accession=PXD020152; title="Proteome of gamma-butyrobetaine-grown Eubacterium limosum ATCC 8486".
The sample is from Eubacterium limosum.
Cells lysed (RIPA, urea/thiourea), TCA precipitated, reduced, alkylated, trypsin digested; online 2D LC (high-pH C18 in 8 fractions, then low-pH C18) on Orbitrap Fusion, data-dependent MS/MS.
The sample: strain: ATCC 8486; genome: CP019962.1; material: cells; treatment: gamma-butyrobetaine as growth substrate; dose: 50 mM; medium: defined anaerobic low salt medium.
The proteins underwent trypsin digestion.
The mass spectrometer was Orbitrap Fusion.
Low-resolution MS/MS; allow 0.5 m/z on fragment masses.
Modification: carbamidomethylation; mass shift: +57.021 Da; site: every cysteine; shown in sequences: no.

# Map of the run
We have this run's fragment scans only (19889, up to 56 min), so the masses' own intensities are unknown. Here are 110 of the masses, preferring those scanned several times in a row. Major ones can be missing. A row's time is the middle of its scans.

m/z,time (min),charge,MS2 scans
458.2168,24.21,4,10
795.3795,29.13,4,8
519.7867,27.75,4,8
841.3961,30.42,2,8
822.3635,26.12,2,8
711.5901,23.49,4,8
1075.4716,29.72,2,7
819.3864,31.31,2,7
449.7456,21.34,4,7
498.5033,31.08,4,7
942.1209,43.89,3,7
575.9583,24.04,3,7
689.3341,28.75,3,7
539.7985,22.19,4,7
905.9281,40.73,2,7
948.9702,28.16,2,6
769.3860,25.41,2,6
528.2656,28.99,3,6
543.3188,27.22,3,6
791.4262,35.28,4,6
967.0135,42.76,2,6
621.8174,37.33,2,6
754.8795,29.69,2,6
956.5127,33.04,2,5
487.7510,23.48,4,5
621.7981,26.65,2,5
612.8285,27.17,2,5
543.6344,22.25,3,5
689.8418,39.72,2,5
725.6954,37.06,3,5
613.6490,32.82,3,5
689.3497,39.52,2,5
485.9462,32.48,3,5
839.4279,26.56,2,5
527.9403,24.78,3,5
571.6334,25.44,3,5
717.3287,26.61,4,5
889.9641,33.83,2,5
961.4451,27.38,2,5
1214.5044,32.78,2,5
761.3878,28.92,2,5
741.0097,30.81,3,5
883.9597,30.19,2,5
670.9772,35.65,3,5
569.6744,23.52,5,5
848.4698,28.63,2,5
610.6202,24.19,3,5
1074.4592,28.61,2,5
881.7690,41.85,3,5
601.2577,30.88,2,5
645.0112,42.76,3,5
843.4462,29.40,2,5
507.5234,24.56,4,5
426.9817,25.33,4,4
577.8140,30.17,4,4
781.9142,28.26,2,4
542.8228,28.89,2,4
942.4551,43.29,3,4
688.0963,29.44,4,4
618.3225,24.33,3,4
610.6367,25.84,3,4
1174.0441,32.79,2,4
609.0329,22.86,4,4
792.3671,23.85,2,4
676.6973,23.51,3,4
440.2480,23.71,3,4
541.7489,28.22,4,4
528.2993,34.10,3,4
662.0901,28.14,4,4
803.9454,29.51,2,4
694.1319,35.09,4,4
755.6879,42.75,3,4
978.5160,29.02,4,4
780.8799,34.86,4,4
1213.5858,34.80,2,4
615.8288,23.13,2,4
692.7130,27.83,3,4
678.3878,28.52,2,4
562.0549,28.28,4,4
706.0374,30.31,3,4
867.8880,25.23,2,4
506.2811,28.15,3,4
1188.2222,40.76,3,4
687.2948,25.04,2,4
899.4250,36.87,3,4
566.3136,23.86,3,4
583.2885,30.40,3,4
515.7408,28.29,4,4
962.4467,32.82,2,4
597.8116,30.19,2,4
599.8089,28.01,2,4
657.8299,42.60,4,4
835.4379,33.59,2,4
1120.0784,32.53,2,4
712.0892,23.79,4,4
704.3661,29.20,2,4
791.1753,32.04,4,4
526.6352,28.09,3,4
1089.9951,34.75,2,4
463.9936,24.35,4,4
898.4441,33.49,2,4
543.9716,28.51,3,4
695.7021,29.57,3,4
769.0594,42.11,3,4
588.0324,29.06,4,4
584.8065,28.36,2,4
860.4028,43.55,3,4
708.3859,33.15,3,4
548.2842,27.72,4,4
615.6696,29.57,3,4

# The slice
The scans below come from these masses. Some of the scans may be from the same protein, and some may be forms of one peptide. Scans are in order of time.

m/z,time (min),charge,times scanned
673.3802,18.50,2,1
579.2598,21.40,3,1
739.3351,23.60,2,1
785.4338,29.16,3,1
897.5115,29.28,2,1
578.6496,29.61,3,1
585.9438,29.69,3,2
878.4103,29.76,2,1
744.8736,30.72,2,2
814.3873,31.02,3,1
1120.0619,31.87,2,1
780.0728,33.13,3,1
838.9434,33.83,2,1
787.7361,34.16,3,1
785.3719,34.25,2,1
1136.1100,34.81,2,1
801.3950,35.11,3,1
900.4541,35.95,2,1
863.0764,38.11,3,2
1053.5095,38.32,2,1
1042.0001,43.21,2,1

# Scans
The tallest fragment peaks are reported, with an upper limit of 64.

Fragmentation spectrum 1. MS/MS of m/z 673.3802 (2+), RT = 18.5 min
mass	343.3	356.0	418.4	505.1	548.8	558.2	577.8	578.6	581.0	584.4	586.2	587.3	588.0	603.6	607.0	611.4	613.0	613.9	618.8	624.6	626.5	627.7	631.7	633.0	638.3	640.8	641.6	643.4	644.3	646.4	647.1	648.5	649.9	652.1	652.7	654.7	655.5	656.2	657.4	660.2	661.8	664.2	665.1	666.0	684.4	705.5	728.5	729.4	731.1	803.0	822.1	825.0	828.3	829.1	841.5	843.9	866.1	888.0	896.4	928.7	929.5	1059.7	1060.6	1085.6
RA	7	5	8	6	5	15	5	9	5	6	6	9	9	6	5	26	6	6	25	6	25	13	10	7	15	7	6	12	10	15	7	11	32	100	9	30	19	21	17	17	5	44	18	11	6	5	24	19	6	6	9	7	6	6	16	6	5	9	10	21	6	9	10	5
Likeliest peptide: TANMSLGINLLAK
Match probability: 99%
Other candidates: none
Source protein: 4-hydroxy-tetrahydrodipicolinate reductase (dapB, A0AAC9QUP7)
What each peak is: [(418.4, "b4"), (505.1, "b5"), (558.2, "y5"), (587.3, "y11^2+"), (657.4, "b7-H2O"), (664.2, "p-H2O^2+"), (728.5, "y7"), (841.5, "y8"), (928.7, "y9"), (1059.7, "y10")]

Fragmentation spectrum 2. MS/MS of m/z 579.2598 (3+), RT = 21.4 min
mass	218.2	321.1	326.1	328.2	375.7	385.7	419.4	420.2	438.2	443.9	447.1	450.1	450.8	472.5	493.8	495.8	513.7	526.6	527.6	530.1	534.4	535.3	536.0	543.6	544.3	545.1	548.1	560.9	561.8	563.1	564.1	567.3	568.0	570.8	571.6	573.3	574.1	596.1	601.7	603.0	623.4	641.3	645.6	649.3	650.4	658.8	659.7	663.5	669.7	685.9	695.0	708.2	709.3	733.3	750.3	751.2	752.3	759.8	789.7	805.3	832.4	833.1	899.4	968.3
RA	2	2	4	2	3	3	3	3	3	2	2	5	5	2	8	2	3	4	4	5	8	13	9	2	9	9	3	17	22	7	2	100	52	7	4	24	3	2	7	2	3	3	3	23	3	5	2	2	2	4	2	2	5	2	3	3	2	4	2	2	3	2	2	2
Likeliest peptide: DSSHTIEESTDSVNSK
Match probability: 99%
Other candidates: none
Source protein: DUF5067 domain-containing protein (B2M23_15485, A0AAC9QWE8)
What each peak is: [(419.4, "y8^2+"), (447.1, "y4"), (493.8, "b9^2+"), (534.4, "y5"), (535.3, "b10-H2O^2+ or y15-H2O^3+"), (544.3, "b10^2+"), (573.3, "p-H2O^3+"), (601.7, "b11^2+"), (641.3, "b6"), (649.3, "y6"), (650.4, "y6 13C"), (750.3, "y7"), (899.4, "b8")]

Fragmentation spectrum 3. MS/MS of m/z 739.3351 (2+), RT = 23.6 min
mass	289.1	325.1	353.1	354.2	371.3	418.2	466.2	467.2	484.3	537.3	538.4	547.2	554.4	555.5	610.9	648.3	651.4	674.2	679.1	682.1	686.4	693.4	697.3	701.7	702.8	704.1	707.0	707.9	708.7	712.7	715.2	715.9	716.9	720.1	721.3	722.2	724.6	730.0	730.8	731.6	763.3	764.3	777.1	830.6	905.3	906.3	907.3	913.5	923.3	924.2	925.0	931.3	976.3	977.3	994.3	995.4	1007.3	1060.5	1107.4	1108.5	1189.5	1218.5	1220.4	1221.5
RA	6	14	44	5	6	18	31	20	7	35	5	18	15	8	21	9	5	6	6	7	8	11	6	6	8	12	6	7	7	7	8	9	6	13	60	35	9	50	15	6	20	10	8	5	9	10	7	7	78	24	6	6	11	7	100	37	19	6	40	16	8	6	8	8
Likeliest peptide: EQILACDTEENR
Match probability: 99%
Other candidates: none
Source protein: DNA repair exonuclease (PTZ04_11285, A0ABT5UPH1)
What each peak is: [(289.1, "y2"), (353.1, "b3-H2O"), (371.3, "b3"), (418.2, "y3"), (466.2, "b4-H2O"), (484.3, "b4"), (537.3, "b5-H2O"), (547.2, "y4"), (554.4, "y9^2+"), (610.9, "y10^2+"), (648.3, "y5"), (697.3, "b6-H2O"), (715.2, "b6"), (730.0, "p-H2O^2+"), (763.3, "y6"), (764.3, "y6 13C"), (905.3, "y7-H2O"), (906.3, "y7-NH3"), (913.5, "b8-H2O"), (923.3, "y7"), (924.2, "y7 13C"), (931.3, "b8"), (976.3, "y8-H2O"), (994.3, "y8"), (995.4, "y8 13C"), (1060.5, "b9"), (1107.4, "y9"), (1108.5, "y9 13C"), (1189.5, "b10"), (1220.4, "y10")]

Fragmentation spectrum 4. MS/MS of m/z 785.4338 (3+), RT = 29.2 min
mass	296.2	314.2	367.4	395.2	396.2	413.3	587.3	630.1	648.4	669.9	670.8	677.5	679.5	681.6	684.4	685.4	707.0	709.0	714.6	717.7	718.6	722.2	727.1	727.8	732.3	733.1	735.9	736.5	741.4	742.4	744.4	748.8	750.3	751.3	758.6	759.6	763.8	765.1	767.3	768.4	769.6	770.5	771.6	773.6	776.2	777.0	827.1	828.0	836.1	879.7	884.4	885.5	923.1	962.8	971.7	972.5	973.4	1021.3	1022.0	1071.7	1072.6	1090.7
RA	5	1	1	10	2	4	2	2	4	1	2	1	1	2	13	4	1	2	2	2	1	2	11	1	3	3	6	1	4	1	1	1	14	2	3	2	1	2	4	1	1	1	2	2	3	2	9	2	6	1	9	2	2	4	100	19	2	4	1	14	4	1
Likeliest peptide: VLTVPSGYRPEASIVTPGAQGVR
Match probability: 99%
Other candidates: none
Source protein: Uncharacterized protein (B2M23_20760, A0AAC9QXD4)
What each peak is: [(296.2, "b3-H2O"), (395.2, "b4-H2O"), (396.2, "b4-H2O 13C"), (413.3, "b4"), (684.4, "y7"), (685.4, "y7 13C"), (727.1, "b14-H2O^2+"), (735.9, "b14^2+"), (767.3, "y8-H2O"), (768.4, "y8-H2O 13C"), (827.1, "b16-H2O^2+"), (836.1, "b16^2+"), (884.4, "y9"), (885.5, "y9 13C"), (971.7, "y19^2+"), (1021.3, "y20^2+"), (1071.7, "y21^2+")]

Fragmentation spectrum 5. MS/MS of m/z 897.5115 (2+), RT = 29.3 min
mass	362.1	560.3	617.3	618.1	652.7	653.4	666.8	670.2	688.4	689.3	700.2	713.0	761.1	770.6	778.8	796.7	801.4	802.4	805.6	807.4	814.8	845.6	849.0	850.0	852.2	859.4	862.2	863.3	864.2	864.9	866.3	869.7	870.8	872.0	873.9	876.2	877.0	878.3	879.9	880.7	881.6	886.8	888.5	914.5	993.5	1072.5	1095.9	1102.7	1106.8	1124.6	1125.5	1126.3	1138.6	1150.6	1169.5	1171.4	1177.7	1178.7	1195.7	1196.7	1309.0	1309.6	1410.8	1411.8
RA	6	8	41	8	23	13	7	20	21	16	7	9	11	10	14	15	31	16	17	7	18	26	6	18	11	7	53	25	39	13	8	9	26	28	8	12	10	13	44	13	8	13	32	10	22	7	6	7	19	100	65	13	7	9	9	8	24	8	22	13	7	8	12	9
Likeliest peptide: IAAQTNAPILLAGPTGTGK
Match probability: 99%
Other candidates: none
Source protein: Sigma-54-dependent Fis family transcriptional regulator (B2M23_07985, A0AAC9QTN6)
What each peak is: [(362.1, "y4"), (560.3, "y6"), (617.3, "y7"), (653.4, "b7-NH3"), (670.2, "b7"), (688.4, "y8"), (801.4, "y9"), (802.4, "y9 13C"), (805.6, "y17^2+"), (888.5, "p-H2O^2+"), (914.5, "y10"), (993.5, "b10"), (1124.6, "y12"), (1125.5, "y12 13C"), (1177.7, "b12"), (1195.7, "y13"), (1196.7, "y13 13C"), (1309.6, "y14"), (1410.8, "y15"), (1411.8, "y15 13C")]

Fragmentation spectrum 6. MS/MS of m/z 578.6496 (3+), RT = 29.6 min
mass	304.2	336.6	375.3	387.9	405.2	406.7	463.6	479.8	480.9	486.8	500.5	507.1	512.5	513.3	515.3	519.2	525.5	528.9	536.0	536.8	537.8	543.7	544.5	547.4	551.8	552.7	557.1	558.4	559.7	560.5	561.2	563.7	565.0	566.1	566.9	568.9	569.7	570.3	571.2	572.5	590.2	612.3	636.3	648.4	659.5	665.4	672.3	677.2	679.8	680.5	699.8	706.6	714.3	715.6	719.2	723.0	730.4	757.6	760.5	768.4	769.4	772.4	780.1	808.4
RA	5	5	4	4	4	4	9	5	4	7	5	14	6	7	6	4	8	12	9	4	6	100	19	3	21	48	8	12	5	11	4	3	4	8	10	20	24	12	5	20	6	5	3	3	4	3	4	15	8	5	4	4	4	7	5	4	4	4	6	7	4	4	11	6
Likeliest peptide: TIKNEILLMSSQAER isolated at M+1
Match probability: 98%
Other candidates: none
Source protein: Phosphate-specific transport system accessory protein PhoU (phoU, A0AAC9QY49)
What each peak is: [(304.2, "y2"), (375.3, "y3"), (463.6, "b8^2+"), (507.1, "y13^3+"), (528.9, "b9^2+"), (558.4, "a5"), (590.2, "y5"), (677.2, "y6"), (780.1, "b14^2+"), (808.4, "y7")]

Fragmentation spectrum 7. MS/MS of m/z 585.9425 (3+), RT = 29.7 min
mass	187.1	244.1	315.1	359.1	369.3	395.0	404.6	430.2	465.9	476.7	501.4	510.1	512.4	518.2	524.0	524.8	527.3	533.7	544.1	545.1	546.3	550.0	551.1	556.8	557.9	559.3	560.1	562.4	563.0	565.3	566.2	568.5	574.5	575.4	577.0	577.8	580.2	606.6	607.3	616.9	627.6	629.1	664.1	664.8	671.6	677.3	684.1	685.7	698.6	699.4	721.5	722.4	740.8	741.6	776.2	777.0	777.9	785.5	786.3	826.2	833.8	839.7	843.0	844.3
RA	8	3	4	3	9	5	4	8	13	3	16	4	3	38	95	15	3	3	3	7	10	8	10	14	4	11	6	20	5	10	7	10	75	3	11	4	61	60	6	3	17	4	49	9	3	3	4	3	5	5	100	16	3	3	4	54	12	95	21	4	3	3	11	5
Likeliest peptide: ADQDDPIAAWHQFNK
Match probability: 99%
Other candidates: none
Source protein: Aminopeptidase (PTZ04_13020, A0ABT5UQI1)
What each peak is: [(187.1, "b2"), (244.1, "y2-NH3"), (315.1, "b3"), (369.3, "b7-H2O^2+"), (465.9, "y7^2+"), (501.4, "y8^2+"), (524.0, "y13^3+"), (545.1, "b5"), (562.4, "y14^3+"), (580.2, "p-H2O^3+"), (606.6, "y10^2+"), (664.1, "y11^2+"), (721.5, "y12^2+"), (785.5, "y13^2+"), (826.2, "b8"), (843.0, "y14^2+")]

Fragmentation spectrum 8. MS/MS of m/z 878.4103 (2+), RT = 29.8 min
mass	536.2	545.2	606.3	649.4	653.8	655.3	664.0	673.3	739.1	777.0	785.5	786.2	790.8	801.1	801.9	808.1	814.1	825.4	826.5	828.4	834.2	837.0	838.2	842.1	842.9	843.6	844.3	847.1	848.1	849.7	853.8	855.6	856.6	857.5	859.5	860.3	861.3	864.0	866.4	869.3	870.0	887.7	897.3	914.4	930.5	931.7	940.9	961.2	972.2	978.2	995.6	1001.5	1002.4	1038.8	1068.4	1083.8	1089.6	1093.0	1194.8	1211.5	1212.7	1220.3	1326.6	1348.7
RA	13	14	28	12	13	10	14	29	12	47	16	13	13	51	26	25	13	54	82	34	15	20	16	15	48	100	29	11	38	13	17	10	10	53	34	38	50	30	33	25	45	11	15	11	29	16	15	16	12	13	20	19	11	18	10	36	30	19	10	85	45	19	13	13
The same neutral mass as scan 7, in a different charge state and at about the same time. Shared peaks include that scan's b5, b8, y11^2+, y13^2+ and y14^2+.
Likeliest peptide: ADQDDPIAAWHQFNK
Match probability: 99%
Other candidates: none
Source protein: Aminopeptidase (PTZ04_13020, A0ABT5UQI1)
What each peak is: [(536.2, "y4"), (545.2, "b5"), (664.0, "y11^2+"), (673.3, "y5"), (785.5, "y13^2+"), (826.5, "b8"), (842.9, "y14^2+"), (859.5, "y6"), (897.3, "b9"), (930.5, "y7"), (1001.5, "y8"), (1002.4, "y8 13C"), (1211.5, "y10"), (1212.7, "y10 13C"), (1326.6, "y11"), (1348.7, "b12")]

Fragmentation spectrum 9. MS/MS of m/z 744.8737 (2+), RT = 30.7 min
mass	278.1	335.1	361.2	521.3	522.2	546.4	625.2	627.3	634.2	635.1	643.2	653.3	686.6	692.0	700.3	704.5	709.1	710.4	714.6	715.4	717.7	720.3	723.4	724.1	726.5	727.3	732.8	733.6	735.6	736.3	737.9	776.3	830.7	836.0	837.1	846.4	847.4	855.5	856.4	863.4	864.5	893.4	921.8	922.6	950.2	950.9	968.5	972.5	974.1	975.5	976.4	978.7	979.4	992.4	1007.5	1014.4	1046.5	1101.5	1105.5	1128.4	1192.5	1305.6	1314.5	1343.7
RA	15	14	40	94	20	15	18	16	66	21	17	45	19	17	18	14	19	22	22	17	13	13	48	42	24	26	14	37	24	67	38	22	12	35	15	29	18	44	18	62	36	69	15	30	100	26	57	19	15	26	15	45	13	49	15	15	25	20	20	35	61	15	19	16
Likeliest peptide: EIAEAEVILCGER
Match probability: 98%
Other candidates: none
Source protein: Precorrin-6y C5,15-methyltransferase (Decarboxylating) subunit CbiE (cbiE, A0AAC9W2X2)
What each peak is: [(361.2, "y3"), (521.3, "y4"), (522.2, "y4 13C"), (625.2, "b6-H2O"), (634.2, "y5"), (635.1, "y5 13C"), (643.2, "b6"), (735.6, "p-H2O^2+"), (846.4, "y7"), (847.4, "y7 13C"), (855.5, "b8"), (856.4, "b8 13C"), (968.5, "b9"), (975.5, "y8"), (976.4, "y8 13C"), (1046.5, "y9"), (1128.4, "b10"), (1314.5, "b12")]

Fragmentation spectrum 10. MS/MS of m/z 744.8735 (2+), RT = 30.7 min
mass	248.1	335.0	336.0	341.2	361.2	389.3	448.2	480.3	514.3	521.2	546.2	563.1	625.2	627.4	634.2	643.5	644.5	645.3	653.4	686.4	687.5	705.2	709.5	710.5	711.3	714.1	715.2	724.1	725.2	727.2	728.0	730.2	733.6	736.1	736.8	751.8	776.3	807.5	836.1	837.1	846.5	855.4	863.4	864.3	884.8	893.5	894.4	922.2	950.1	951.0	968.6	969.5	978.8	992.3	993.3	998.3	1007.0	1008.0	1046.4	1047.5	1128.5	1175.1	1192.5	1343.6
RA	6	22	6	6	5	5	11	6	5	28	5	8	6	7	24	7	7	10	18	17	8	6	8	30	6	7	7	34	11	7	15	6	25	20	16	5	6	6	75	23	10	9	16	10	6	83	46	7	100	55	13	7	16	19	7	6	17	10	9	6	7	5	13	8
The same precursor as scan 9 and at about the same time. Recurring here: scan 9's b8, b9, b10, y3, y4, y5, y7 and y9.
Likeliest peptide: EIAEAEVILCGER
Match probability: 99%
Other candidates: none
Source protein: Precorrin-6y C5,15-methyltransferase (Decarboxylating) subunit CbiE (cbiE, A0AAC9W2X2)
What each peak is: [(361.2, "y3"), (514.3, "b5"), (521.2, "y4"), (625.2, "b6-H2O"), (634.2, "y5"), (643.5, "b6"), (736.1, "p-H2O^2+"), (846.5, "y7"), (855.4, "b8"), (968.6, "b9"), (969.5, "b9 13C"), (1046.4, "y9"), (1047.5, "y9 13C"), (1128.5, "b10")]

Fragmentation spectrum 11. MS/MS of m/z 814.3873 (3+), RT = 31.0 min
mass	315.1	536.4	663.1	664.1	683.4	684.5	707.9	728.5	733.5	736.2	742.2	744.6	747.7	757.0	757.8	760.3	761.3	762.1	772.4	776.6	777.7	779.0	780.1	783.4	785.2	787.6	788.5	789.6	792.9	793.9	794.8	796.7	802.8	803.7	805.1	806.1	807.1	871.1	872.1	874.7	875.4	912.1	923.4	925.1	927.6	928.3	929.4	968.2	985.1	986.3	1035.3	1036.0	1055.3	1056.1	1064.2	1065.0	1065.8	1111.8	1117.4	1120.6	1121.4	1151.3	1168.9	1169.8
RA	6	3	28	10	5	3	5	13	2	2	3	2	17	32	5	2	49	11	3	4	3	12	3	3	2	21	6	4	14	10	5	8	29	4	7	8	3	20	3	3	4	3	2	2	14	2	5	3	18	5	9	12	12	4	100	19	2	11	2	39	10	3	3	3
Likeliest peptide: NSLGTDIEVGMPENHIWAGGSEK
Match probability: 90%
Other candidates: none
Source protein: Aminopeptidase (PTZ04_13020, A0ABT5UQI1)
What each peak is: [(315.1, "b3"), (663.1, "y12^2+"), (683.4, "b7-H2O"), (728.5, "y13^2+"), (757.0, "y14^2+"), (871.1, "y16^2+"), (927.6, "y17^2+"), (929.4, "b9"), (985.1, "y18^2+"), (1035.3, "y19^2+"), (1064.2, "y20^2+"), (1111.8, "y21-H2O^2+"), (1117.4, "b11"), (1120.6, "y21^2+")]

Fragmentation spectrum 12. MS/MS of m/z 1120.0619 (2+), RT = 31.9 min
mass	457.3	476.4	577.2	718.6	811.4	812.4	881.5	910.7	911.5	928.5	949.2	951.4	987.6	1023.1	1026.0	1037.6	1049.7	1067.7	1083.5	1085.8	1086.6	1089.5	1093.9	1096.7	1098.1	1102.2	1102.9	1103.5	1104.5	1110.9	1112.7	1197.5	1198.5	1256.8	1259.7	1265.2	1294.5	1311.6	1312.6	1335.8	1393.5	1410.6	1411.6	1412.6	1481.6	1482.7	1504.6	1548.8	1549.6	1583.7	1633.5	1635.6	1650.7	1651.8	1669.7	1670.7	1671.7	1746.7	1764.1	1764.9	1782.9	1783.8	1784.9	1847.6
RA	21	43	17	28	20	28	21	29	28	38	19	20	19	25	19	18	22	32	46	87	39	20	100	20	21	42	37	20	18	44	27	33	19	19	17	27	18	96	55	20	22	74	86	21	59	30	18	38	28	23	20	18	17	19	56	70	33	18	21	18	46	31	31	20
Likeliest peptide: NTQIISTAVNNSDYEITDLK
Match probability: 99%
Other candidates: none
Source protein: DUF5067 domain-containing protein (B2M23_15485, A0AAC9QWE8)
What each peak is: [(457.3, "b4"), (476.4, "y4"), (811.4, "b8-H2O"), (812.4, "b8-NH3"), (881.5, "y7"), (928.5, "b9"), (1083.5, "y9"), (1110.9, "p-H2O^2+"), (1197.5, "y10"), (1198.5, "y10 13C"), (1311.6, "y11"), (1312.6, "y11 13C"), (1410.6, "y12"), (1481.6, "y13"), (1482.7, "y13 13C"), (1650.7, "b15"), (1651.8, "y15-H2O"), (1669.7, "y15"), (1670.7, "y15 13C"), (1746.7, "b16-NH3"), (1764.9, "y16-H2O"), (1782.9, "y16"), (1783.8, "y16 13C")]

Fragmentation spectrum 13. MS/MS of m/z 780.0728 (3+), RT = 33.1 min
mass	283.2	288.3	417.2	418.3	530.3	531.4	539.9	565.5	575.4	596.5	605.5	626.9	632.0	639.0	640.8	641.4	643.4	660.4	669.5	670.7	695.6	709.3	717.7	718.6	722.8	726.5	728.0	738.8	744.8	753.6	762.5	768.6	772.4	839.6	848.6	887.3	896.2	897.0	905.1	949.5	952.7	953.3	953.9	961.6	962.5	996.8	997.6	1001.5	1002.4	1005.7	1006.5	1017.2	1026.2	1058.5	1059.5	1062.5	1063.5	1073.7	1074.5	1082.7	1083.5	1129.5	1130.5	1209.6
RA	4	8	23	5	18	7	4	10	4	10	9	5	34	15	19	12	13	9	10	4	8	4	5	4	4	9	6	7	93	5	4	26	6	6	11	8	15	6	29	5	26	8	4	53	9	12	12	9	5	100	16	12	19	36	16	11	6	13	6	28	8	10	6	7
Likeliest peptide: GGTIPGEHTVLFAGNDELIEIR
Match probability: 99%
Other candidates: none
Source protein: 4-hydroxy-tetrahydrodipicolinate reductase (dapB, A0AAC9QUP7)
What each peak is: [(288.3, "y2"), (417.2, "y3"), (418.3, "y3 13C"), (530.3, "y4"), (531.4, "y4 13C"), (565.5, "y10^2+"), (596.5, "b12-H2O^2+"), (605.5, "b12^2+"), (632.0, "b13-H2O^2+"), (639.0, "y11^2+"), (640.8, "b13^2+"), (643.4, "y5"), (660.4, "b14-H2O^2+"), (669.5, "b14^2+"), (695.6, "y12^2+"), (726.5, "b15^2+"), (744.8, "y13^2+"), (772.4, "y6"), (848.6, "b17^2+"), (887.3, "y7"), (905.1, "b18^2+"), (949.5, "b10"), (952.7, "b19-H2O^2+"), (961.6, "b19^2+"), (1001.5, "y8"), (1002.4, "y8 13C"), (1005.7, "y18^2+"), (1017.2, "b20-H2O^2+"), (1026.2, "b20^2+"), (1058.5, "y9"), (1059.5, "y9 13C"), (1062.5, "b11 or y19^2+"), (1073.7, "b21-H2O^2+"), (1082.7, "b21^2+"), (1129.5, "y10"), (1130.5, "y10 13C"), (1209.6, "b12")]

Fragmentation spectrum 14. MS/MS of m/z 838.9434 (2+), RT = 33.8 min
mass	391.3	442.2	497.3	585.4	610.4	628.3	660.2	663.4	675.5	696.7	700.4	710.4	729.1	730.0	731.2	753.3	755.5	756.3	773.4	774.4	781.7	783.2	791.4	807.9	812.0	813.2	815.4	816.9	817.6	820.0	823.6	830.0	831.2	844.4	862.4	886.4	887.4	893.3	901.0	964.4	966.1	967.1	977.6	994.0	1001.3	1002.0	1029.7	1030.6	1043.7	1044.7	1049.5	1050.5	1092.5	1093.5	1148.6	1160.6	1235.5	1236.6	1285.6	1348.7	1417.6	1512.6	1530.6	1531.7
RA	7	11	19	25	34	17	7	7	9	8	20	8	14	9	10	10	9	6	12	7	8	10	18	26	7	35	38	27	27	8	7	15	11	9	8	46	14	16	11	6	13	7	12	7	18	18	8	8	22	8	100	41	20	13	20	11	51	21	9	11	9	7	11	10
Likeliest peptide: GSALISVYADDPDLLK
Match probability: 99%
Other candidates: none
Source protein: Aminopeptidase (PTZ04_13020, A0ABT5UQI1)
What each peak is: [(442.2, "b5"), (585.4, "y5"), (610.4, "b7-H2O"), (628.3, "b7"), (700.4, "y6"), (773.4, "b8-H2O"), (774.4, "b8-H2O 13C"), (791.4, "b8"), (815.4, "y7"), (830.0, "p-H2O^2+"), (844.4, "b9-H2O"), (862.4, "b9"), (886.4, "y8"), (887.4, "y8 13C"), (977.6, "b10"), (1049.5, "y9"), (1050.5, "y9 13C"), (1092.5, "b11"), (1093.5, "b11 13C"), (1148.6, "y10"), (1235.5, "y11"), (1236.6, "y11 13C"), (1348.7, "y12"), (1417.6, "b14"), (1512.6, "b15-H2O"), (1530.6, "b15"), (1531.7, "b15 13C")]

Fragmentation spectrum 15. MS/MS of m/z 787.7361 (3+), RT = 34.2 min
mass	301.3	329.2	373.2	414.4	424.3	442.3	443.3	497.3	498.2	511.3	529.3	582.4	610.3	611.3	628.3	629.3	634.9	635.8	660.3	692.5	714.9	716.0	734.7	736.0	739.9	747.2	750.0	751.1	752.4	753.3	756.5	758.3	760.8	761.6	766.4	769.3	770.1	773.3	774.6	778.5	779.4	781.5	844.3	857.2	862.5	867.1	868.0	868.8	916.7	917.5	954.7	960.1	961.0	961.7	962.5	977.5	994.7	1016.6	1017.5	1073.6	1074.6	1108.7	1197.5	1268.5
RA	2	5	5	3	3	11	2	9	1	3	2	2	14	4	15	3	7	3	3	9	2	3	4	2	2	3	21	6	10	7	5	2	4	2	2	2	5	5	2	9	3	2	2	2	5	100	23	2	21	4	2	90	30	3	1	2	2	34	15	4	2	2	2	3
Likeliest peptide: GSALISVYADDPDLLKDVDPEK isolated at M+1
Match probability: 90%
Other candidates: none
Source protein: Aminopeptidase (PTZ04_13020, A0ABT5UQI1)
What each peak is: [(329.2, "b4"), (373.2, "y3"), (424.3, "b5-H2O"), (442.3, "b5"), (443.3, "b5 13C"), (511.3, "b6-H2O"), (529.3, "b6"), (610.3, "b7-H2O"), (611.3, "b7-H2O 13C"), (628.3, "b7"), (629.3, "b7 13C"), (634.9, "y11^2+"), (692.5, "y12^2+"), (750.0, "y13^2+"), (773.3, "b8-H2O"), (862.5, "b9"), (867.1, "y15^2+"), (916.7, "y16^2+"), (960.1, "y17^2+"), (977.5, "b10"), (994.7, "b19^2+"), (1016.6, "y18^2+")]

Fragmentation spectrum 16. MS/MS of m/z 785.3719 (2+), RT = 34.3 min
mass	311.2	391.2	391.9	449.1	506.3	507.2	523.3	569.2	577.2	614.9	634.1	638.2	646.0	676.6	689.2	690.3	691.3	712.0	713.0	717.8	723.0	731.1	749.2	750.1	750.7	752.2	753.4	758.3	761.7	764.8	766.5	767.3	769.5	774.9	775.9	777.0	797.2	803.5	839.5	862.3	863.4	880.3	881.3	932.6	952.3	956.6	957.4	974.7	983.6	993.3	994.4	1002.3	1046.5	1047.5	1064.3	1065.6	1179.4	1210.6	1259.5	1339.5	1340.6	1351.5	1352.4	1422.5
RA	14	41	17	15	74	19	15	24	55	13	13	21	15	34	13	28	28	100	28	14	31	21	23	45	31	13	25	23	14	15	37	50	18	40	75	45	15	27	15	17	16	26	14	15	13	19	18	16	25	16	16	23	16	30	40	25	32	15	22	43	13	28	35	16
Likeliest peptide: TEEYDELIADPFK
Match probability: 99%
Other candidates: none
Source protein: Uroporphyrinogen decarboxylase (URO-D) domain-containing protein (B2M23_12705, A0AAC9W3J2)
What each peak is: [(391.2, "y3"), (506.3, "y4"), (507.2, "y4 13C"), (523.3, "b4"), (577.2, "y5"), (638.2, "b5"), (690.3, "y6"), (749.2, "b6-H2O"), (767.3, "b6"), (803.5, "y7"), (862.3, "b7-H2O"), (880.3, "b7"), (881.3, "b7 13C"), (932.6, "y8"), (993.3, "b8"), (1046.5, "b9-H2O"), (1047.5, "y9"), (1179.4, "b10"), (1210.6, "y10"), (1339.5, "y11"), (1340.6, "y11 13C")]

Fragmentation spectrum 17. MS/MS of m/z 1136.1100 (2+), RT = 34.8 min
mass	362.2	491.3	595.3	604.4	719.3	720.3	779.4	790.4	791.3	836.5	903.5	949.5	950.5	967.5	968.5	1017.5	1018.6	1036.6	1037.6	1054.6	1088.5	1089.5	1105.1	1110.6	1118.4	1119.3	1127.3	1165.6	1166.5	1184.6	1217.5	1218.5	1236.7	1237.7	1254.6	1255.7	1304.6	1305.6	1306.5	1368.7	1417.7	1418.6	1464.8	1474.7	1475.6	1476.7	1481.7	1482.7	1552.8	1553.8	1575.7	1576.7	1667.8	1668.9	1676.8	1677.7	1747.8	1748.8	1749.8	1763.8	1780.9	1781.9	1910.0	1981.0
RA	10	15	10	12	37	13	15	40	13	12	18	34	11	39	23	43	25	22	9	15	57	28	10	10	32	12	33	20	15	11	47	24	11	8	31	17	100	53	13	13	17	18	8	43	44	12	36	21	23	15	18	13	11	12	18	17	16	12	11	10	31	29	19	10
Likeliest peptide: TPIVIATTGLSEANLADIEAGSK
Match probability: 99%
Other candidates: none
Source protein: 4-hydroxy-tetrahydrodipicolinate reductase (dapB, A0AAC9QUP7)
What each peak is: [(362.2, "y4"), (491.3, "y5"), (595.3, "b6"), (604.4, "y6"), (719.3, "y7"), (720.3, "y7 13C"), (779.4, "b8-H2O"), (790.4, "y8"), (791.3, "y8 13C"), (836.5, "b9-H2O"), (903.5, "y9"), (949.5, "b10-H2O"), (950.5, "b10-H2O 13C"), (967.5, "b10"), (968.5, "b10 13C"), (1017.5, "y10"), (1018.6, "y10 13C"), (1036.6, "b11-H2O"), (1037.6, "b11-H2O 13C"), (1054.6, "b11"), (1088.5, "y11"), (1089.5, "y11 13C"), (1127.3, "p-H2O^2+"), (1165.6, "b12-H2O"), (1166.5, "b12-H2O 13C"), (1217.5, "y12"), (1218.5, "y12 13C"), (1236.7, "b13-H2O"), (1237.7, "b13-H2O 13C"), (1254.6, "b13"), (1255.7, "b13 13C"), (1304.6, "y13"), (1305.6, "y13 13C"), (1368.7, "b14"), (1417.7, "y14"), (1418.6, "y14 13C"), (1464.8, "b15-NH3"), (1474.7, "y15"), (1475.6, "y15 13C"), (1481.7, "b15"), (1482.7, "b15 13C"), (1552.8, "b16"), (1553.8, "b16 13C"), (1575.7, "y16"), (1576.7, "y16 13C"), (1667.8, "b17"), (1668.9, "b17 13C"), (1676.8, "y17"), (1677.7, "y17 13C"), (1747.8, "y18"), (1748.8, "y18 13C"), (1763.8, "b18-NH3"), (1780.9, "b18"), (1781.9, "b18 13C"), (1910.0, "b19"), (1981.0, "b20")]

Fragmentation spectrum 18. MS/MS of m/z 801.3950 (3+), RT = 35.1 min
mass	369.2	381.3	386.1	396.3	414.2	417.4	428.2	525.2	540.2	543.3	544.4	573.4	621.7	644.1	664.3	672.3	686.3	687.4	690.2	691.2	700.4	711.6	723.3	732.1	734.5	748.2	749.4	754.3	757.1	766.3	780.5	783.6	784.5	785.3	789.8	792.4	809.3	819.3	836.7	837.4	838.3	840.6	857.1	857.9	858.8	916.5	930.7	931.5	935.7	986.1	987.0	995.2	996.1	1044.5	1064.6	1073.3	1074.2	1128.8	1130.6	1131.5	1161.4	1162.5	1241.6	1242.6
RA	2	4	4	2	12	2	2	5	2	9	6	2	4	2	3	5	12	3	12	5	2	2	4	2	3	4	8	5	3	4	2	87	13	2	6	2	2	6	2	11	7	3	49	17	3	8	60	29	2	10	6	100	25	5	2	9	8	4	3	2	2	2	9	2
Likeliest peptide: AADGVEFFPNIPTEEVFSAPHK
Match probability: 99%
Other candidates: none
Source protein: Aminopeptidase (PTZ04_13020, A0ABT5UQI1)
What each peak is: [(381.3, "y3"), (414.2, "b5"), (525.2, "b6-H2O"), (543.3, "b6"), (686.3, "y6"), (687.4, "y6 13C"), (690.2, "b7"), (691.2, "b7 13C"), (783.6, "y14^2+"), (819.3, "b8-H2O"), (837.4, "b8"), (838.3, "b8 13C"), (857.1, "y15^2+"), (916.5, "b9-H2O"), (930.7, "y16^2+"), (986.1, "y17-H2O^2+"), (995.2, "y17^2+"), (1044.5, "y18^2+"), (1073.3, "y19^2+"), (1128.8, "b21^2+"), (1130.6, "y20^2+"), (1241.6, "y11"), (1242.6, "y11 13C")]

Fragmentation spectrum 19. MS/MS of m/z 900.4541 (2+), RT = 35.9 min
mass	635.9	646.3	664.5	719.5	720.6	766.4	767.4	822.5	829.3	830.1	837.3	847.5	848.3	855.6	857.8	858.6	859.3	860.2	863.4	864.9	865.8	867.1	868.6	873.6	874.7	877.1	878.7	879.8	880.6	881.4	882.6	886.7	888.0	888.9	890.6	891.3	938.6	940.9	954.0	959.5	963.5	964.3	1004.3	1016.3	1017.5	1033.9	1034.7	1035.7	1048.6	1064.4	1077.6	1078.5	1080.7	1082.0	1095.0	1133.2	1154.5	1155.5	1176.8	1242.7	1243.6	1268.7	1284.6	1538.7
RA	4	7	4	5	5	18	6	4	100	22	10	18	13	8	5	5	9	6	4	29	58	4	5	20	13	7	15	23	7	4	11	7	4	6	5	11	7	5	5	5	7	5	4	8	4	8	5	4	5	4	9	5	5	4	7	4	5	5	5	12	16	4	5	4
Likeliest peptide: LAQDFATDTAPFLFSR
Match probability: 90%
Other candidates: none
Source protein: Uroporphyrinogen decarboxylase (URO-D) domain-containing protein (B2M23_12705, A0AAC9W3J2)
What each peak is: [(646.3, "b6"), (766.4, "y6"), (767.4, "y6 13C"), (837.3, "y7"), (891.3, "p-H2O^2+"), (938.6, "y8"), (963.5, "b9"), (1016.3, "b10-H2O"), (1154.5, "y10"), (1155.5, "y10 13C"), (1538.7, "b14")]

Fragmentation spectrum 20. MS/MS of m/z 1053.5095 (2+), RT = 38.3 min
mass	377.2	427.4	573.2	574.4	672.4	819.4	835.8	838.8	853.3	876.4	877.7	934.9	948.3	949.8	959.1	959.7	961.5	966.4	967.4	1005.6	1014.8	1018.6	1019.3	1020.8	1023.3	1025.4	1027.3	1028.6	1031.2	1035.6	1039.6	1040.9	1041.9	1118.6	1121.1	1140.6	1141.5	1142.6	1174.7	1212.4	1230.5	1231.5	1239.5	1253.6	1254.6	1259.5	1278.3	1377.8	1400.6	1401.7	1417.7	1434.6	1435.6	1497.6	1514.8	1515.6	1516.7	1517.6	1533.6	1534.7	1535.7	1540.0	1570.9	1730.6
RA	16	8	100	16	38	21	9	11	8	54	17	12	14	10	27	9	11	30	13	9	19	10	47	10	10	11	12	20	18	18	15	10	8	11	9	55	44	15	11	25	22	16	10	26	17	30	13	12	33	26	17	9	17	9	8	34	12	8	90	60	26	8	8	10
Likeliest peptide: FDEGSGLFITYGFVPVDDK
Match probability: 99%
Other candidates: none
Source protein: DUF5067 domain-containing protein (B2M23_15485, A0AAC9QWE8)
What each peak is: [(377.2, "y3"), (573.2, "y5"), (574.4, "y5 13C"), (672.4, "y6"), (819.4, "y7"), (853.3, "b8"), (876.4, "y8"), (966.4, "b9"), (967.4, "b9 13C"), (1039.6, "y9"), (1140.6, "y10"), (1141.5, "y10 13C"), (1230.5, "b11"), (1231.5, "b11 13C"), (1253.6, "y11"), (1254.6, "y11 13C"), (1400.6, "y12"), (1401.7, "y12 13C"), (1434.6, "b13"), (1515.6, "b14-H2O"), (1516.7, "b14-H2O 13C"), (1533.6, "b14"), (1534.7, "b14 13C"), (1570.9, "y14")]

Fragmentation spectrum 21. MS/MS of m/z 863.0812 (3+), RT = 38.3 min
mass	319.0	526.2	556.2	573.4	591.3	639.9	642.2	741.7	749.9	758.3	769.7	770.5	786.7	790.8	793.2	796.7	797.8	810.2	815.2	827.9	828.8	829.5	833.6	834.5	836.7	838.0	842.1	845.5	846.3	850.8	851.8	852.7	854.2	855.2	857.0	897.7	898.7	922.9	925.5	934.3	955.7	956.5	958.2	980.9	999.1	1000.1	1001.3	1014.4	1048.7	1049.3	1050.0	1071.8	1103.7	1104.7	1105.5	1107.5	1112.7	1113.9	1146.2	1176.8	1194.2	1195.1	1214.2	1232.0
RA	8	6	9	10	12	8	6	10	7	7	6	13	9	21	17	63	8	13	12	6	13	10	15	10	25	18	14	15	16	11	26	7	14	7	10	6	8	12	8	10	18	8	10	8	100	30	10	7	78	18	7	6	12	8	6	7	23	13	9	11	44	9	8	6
Likeliest peptide: SLYQVSDEAADMLLGHDWPGNIR
Match probability: 99%
Other candidates: none
Source protein: Sigma-54-dependent Fis family transcriptional regulator (B2M23_07985, A0AAC9QTN6)
What each peak is: [(556.2, "y5 or y15^3+"), (573.4, "b5-H2O"), (591.3, "b5"), (796.7, "y21^3+"), (833.6, "y15^2+"), (955.7, "y17^2+"), (999.1, "y18^2+"), (1048.7, "y19^2+"), (1103.7, "y20-H2O^2+"), (1112.7, "y20^2+"), (1194.2, "y21^2+")]

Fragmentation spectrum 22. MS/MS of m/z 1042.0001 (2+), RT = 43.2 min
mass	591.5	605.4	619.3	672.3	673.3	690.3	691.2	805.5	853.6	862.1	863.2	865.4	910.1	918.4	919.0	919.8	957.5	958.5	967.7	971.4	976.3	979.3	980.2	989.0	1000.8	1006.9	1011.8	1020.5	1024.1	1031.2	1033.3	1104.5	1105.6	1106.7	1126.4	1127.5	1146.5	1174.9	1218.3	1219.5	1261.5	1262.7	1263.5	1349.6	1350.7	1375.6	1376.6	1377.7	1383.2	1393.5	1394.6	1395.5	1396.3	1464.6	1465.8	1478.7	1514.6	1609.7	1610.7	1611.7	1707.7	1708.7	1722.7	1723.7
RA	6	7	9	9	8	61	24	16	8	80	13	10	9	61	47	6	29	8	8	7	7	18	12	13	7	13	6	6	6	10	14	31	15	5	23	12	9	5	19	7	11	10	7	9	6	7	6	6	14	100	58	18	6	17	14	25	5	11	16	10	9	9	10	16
Likeliest peptide: YLVDQAPGLFNMEMLIDN
Match probability: 99%
Other candidates: none
Source protein: 4-hydroxy-tetrahydrodipicolinate reductase (dapB, A0AAC9QUP7)
What each peak is: [(605.4, "y5"), (619.3, "b5"), (672.3, "b6-H2O"), (690.3, "b6"), (691.2, "b6 13C"), (865.4, "y7"), (957.5, "b9"), (958.5, "b9 13C"), (979.3, "y8"), (980.2, "y8 13C"), (1104.5, "b10"), (1105.6, "b10 13C"), (1126.4, "y9"), (1127.5, "y9 13C"), (1349.6, "b12"), (1350.7, "b12 13C"), (1375.6, "y12-H2O"), (1393.5, "y12"), (1394.6, "y12 13C"), (1464.6, "y13"), (1465.8, "y13 13C"), (1478.7, "b13"), (1609.7, "b14"), (1707.7, "y15"), (1708.7, "y15 13C"), (1722.7, "b15")]

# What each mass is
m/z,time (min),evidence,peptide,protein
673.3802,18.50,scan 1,TANMSLGINLLAK,dapB
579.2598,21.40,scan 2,DSSHTIEESTDSVNSK,DUF5067 domain-containing protein (A0AAC9QWE8)
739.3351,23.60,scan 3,EQILACDTEENR,DNA repair exonuclease (A0ABT5UPH1)
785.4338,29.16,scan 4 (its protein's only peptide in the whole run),VLTVPSGYRPEASIVTPGAQGVR,Uncharacterized protein (A0AAC9QXD4) (rests on one peptide)
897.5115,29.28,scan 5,IAAQTNAPILLAGPTGTGK,Sigma-54-dependent Fis family transcriptional regulator (A0AAC9QTN6)
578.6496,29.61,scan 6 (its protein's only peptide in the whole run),TIKNEILLMSSQAER isolated at M+1,phoU (rests on one peptide)
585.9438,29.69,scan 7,ADQDDPIAAWHQFNK,Aminopeptidase (A0ABT5UQI1)
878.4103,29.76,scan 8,ADQDDPIAAWHQFNK,Aminopeptidase (A0ABT5UQI1)
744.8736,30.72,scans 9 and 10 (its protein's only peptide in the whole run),EIAEAEVILCGER,cbiE (rests on one peptide)
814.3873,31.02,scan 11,NSLGTDIEVGMPENHIWAGGSEK,Aminopeptidase (A0ABT5UQI1)
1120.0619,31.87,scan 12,NTQIISTAVNNSDYEITDLK,DUF5067 domain-containing protein (A0AAC9QWE8)
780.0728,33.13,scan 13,GGTIPGEHTVLFAGNDELIEIR,dapB
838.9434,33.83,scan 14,GSALISVYADDPDLLK,Aminopeptidase (A0ABT5UQI1)
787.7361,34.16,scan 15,GSALISVYADDPDLLKDVDPEK isolated at M+1,Aminopeptidase (A0ABT5UQI1)
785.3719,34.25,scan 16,TEEYDELIADPFK,Uroporphyrinogen decarboxylase (URO-D) domain-containing protein (A0AAC9W3J2)
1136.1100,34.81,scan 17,TPIVIATTGLSEANLADIEAGSK,dapB
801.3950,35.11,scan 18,AADGVEFFPNIPTEEVFSAPHK,Aminopeptidase (A0ABT5UQI1)
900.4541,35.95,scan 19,LAQDFATDTAPFLFSR,Uroporphyrinogen decarboxylase (URO-D) domain-containing protein (A0AAC9W3J2)
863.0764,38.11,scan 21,SLYQVSDEAADMLLGHDWPGNIR,Sigma-54-dependent Fis family transcriptional regulator (A0AAC9QTN6)
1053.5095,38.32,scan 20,FDEGSGLFITYGFVPVDDK,DUF5067 domain-containing protein (A0AAC9QWE8)
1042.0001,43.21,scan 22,YLVDQAPGLFNMEMLIDN,dapB

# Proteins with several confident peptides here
- Scans 1, 13, 17 and 22: 4 peptides of 4-hydroxy-tetrahydrodipicolinate reductase (dapB, A0AAC9QUP7). These scans cover residues 80-102, 109-121, 194-215 and 234-251 of its 251 residues.
- Scans 2, 12 and 20: 3 peptides of DUF5067 domain-containing protein (B2M23_15485, A0AAC9QWE8). These scans cover residues 30-68 and 75-90 of its 141 residues.
- Scans 5 and 21: 2 peptides of Sigma-54-dependent Fis family transcriptional regulator (B2M23_07985, A0AAC9QTN6). These scans cover residues 178-196 and 357-379 of its 481 residues.
- Scans 7, 8, 11, 14, 15 and 18: 5 peptides of Aminopeptidase (PTZ04_13020, A0ABT5UQI1). These scans cover residues 93-114, 177-191 and 212-256 of its 409 residues.
- Scans 16 and 19: 2 peptides of Uroporphyrinogen decarboxylase (URO-D) domain-containing protein (B2M23_12705, A0AAC9W3J2). These scans cover residues 65-80 and 111-123 of its 385 residues.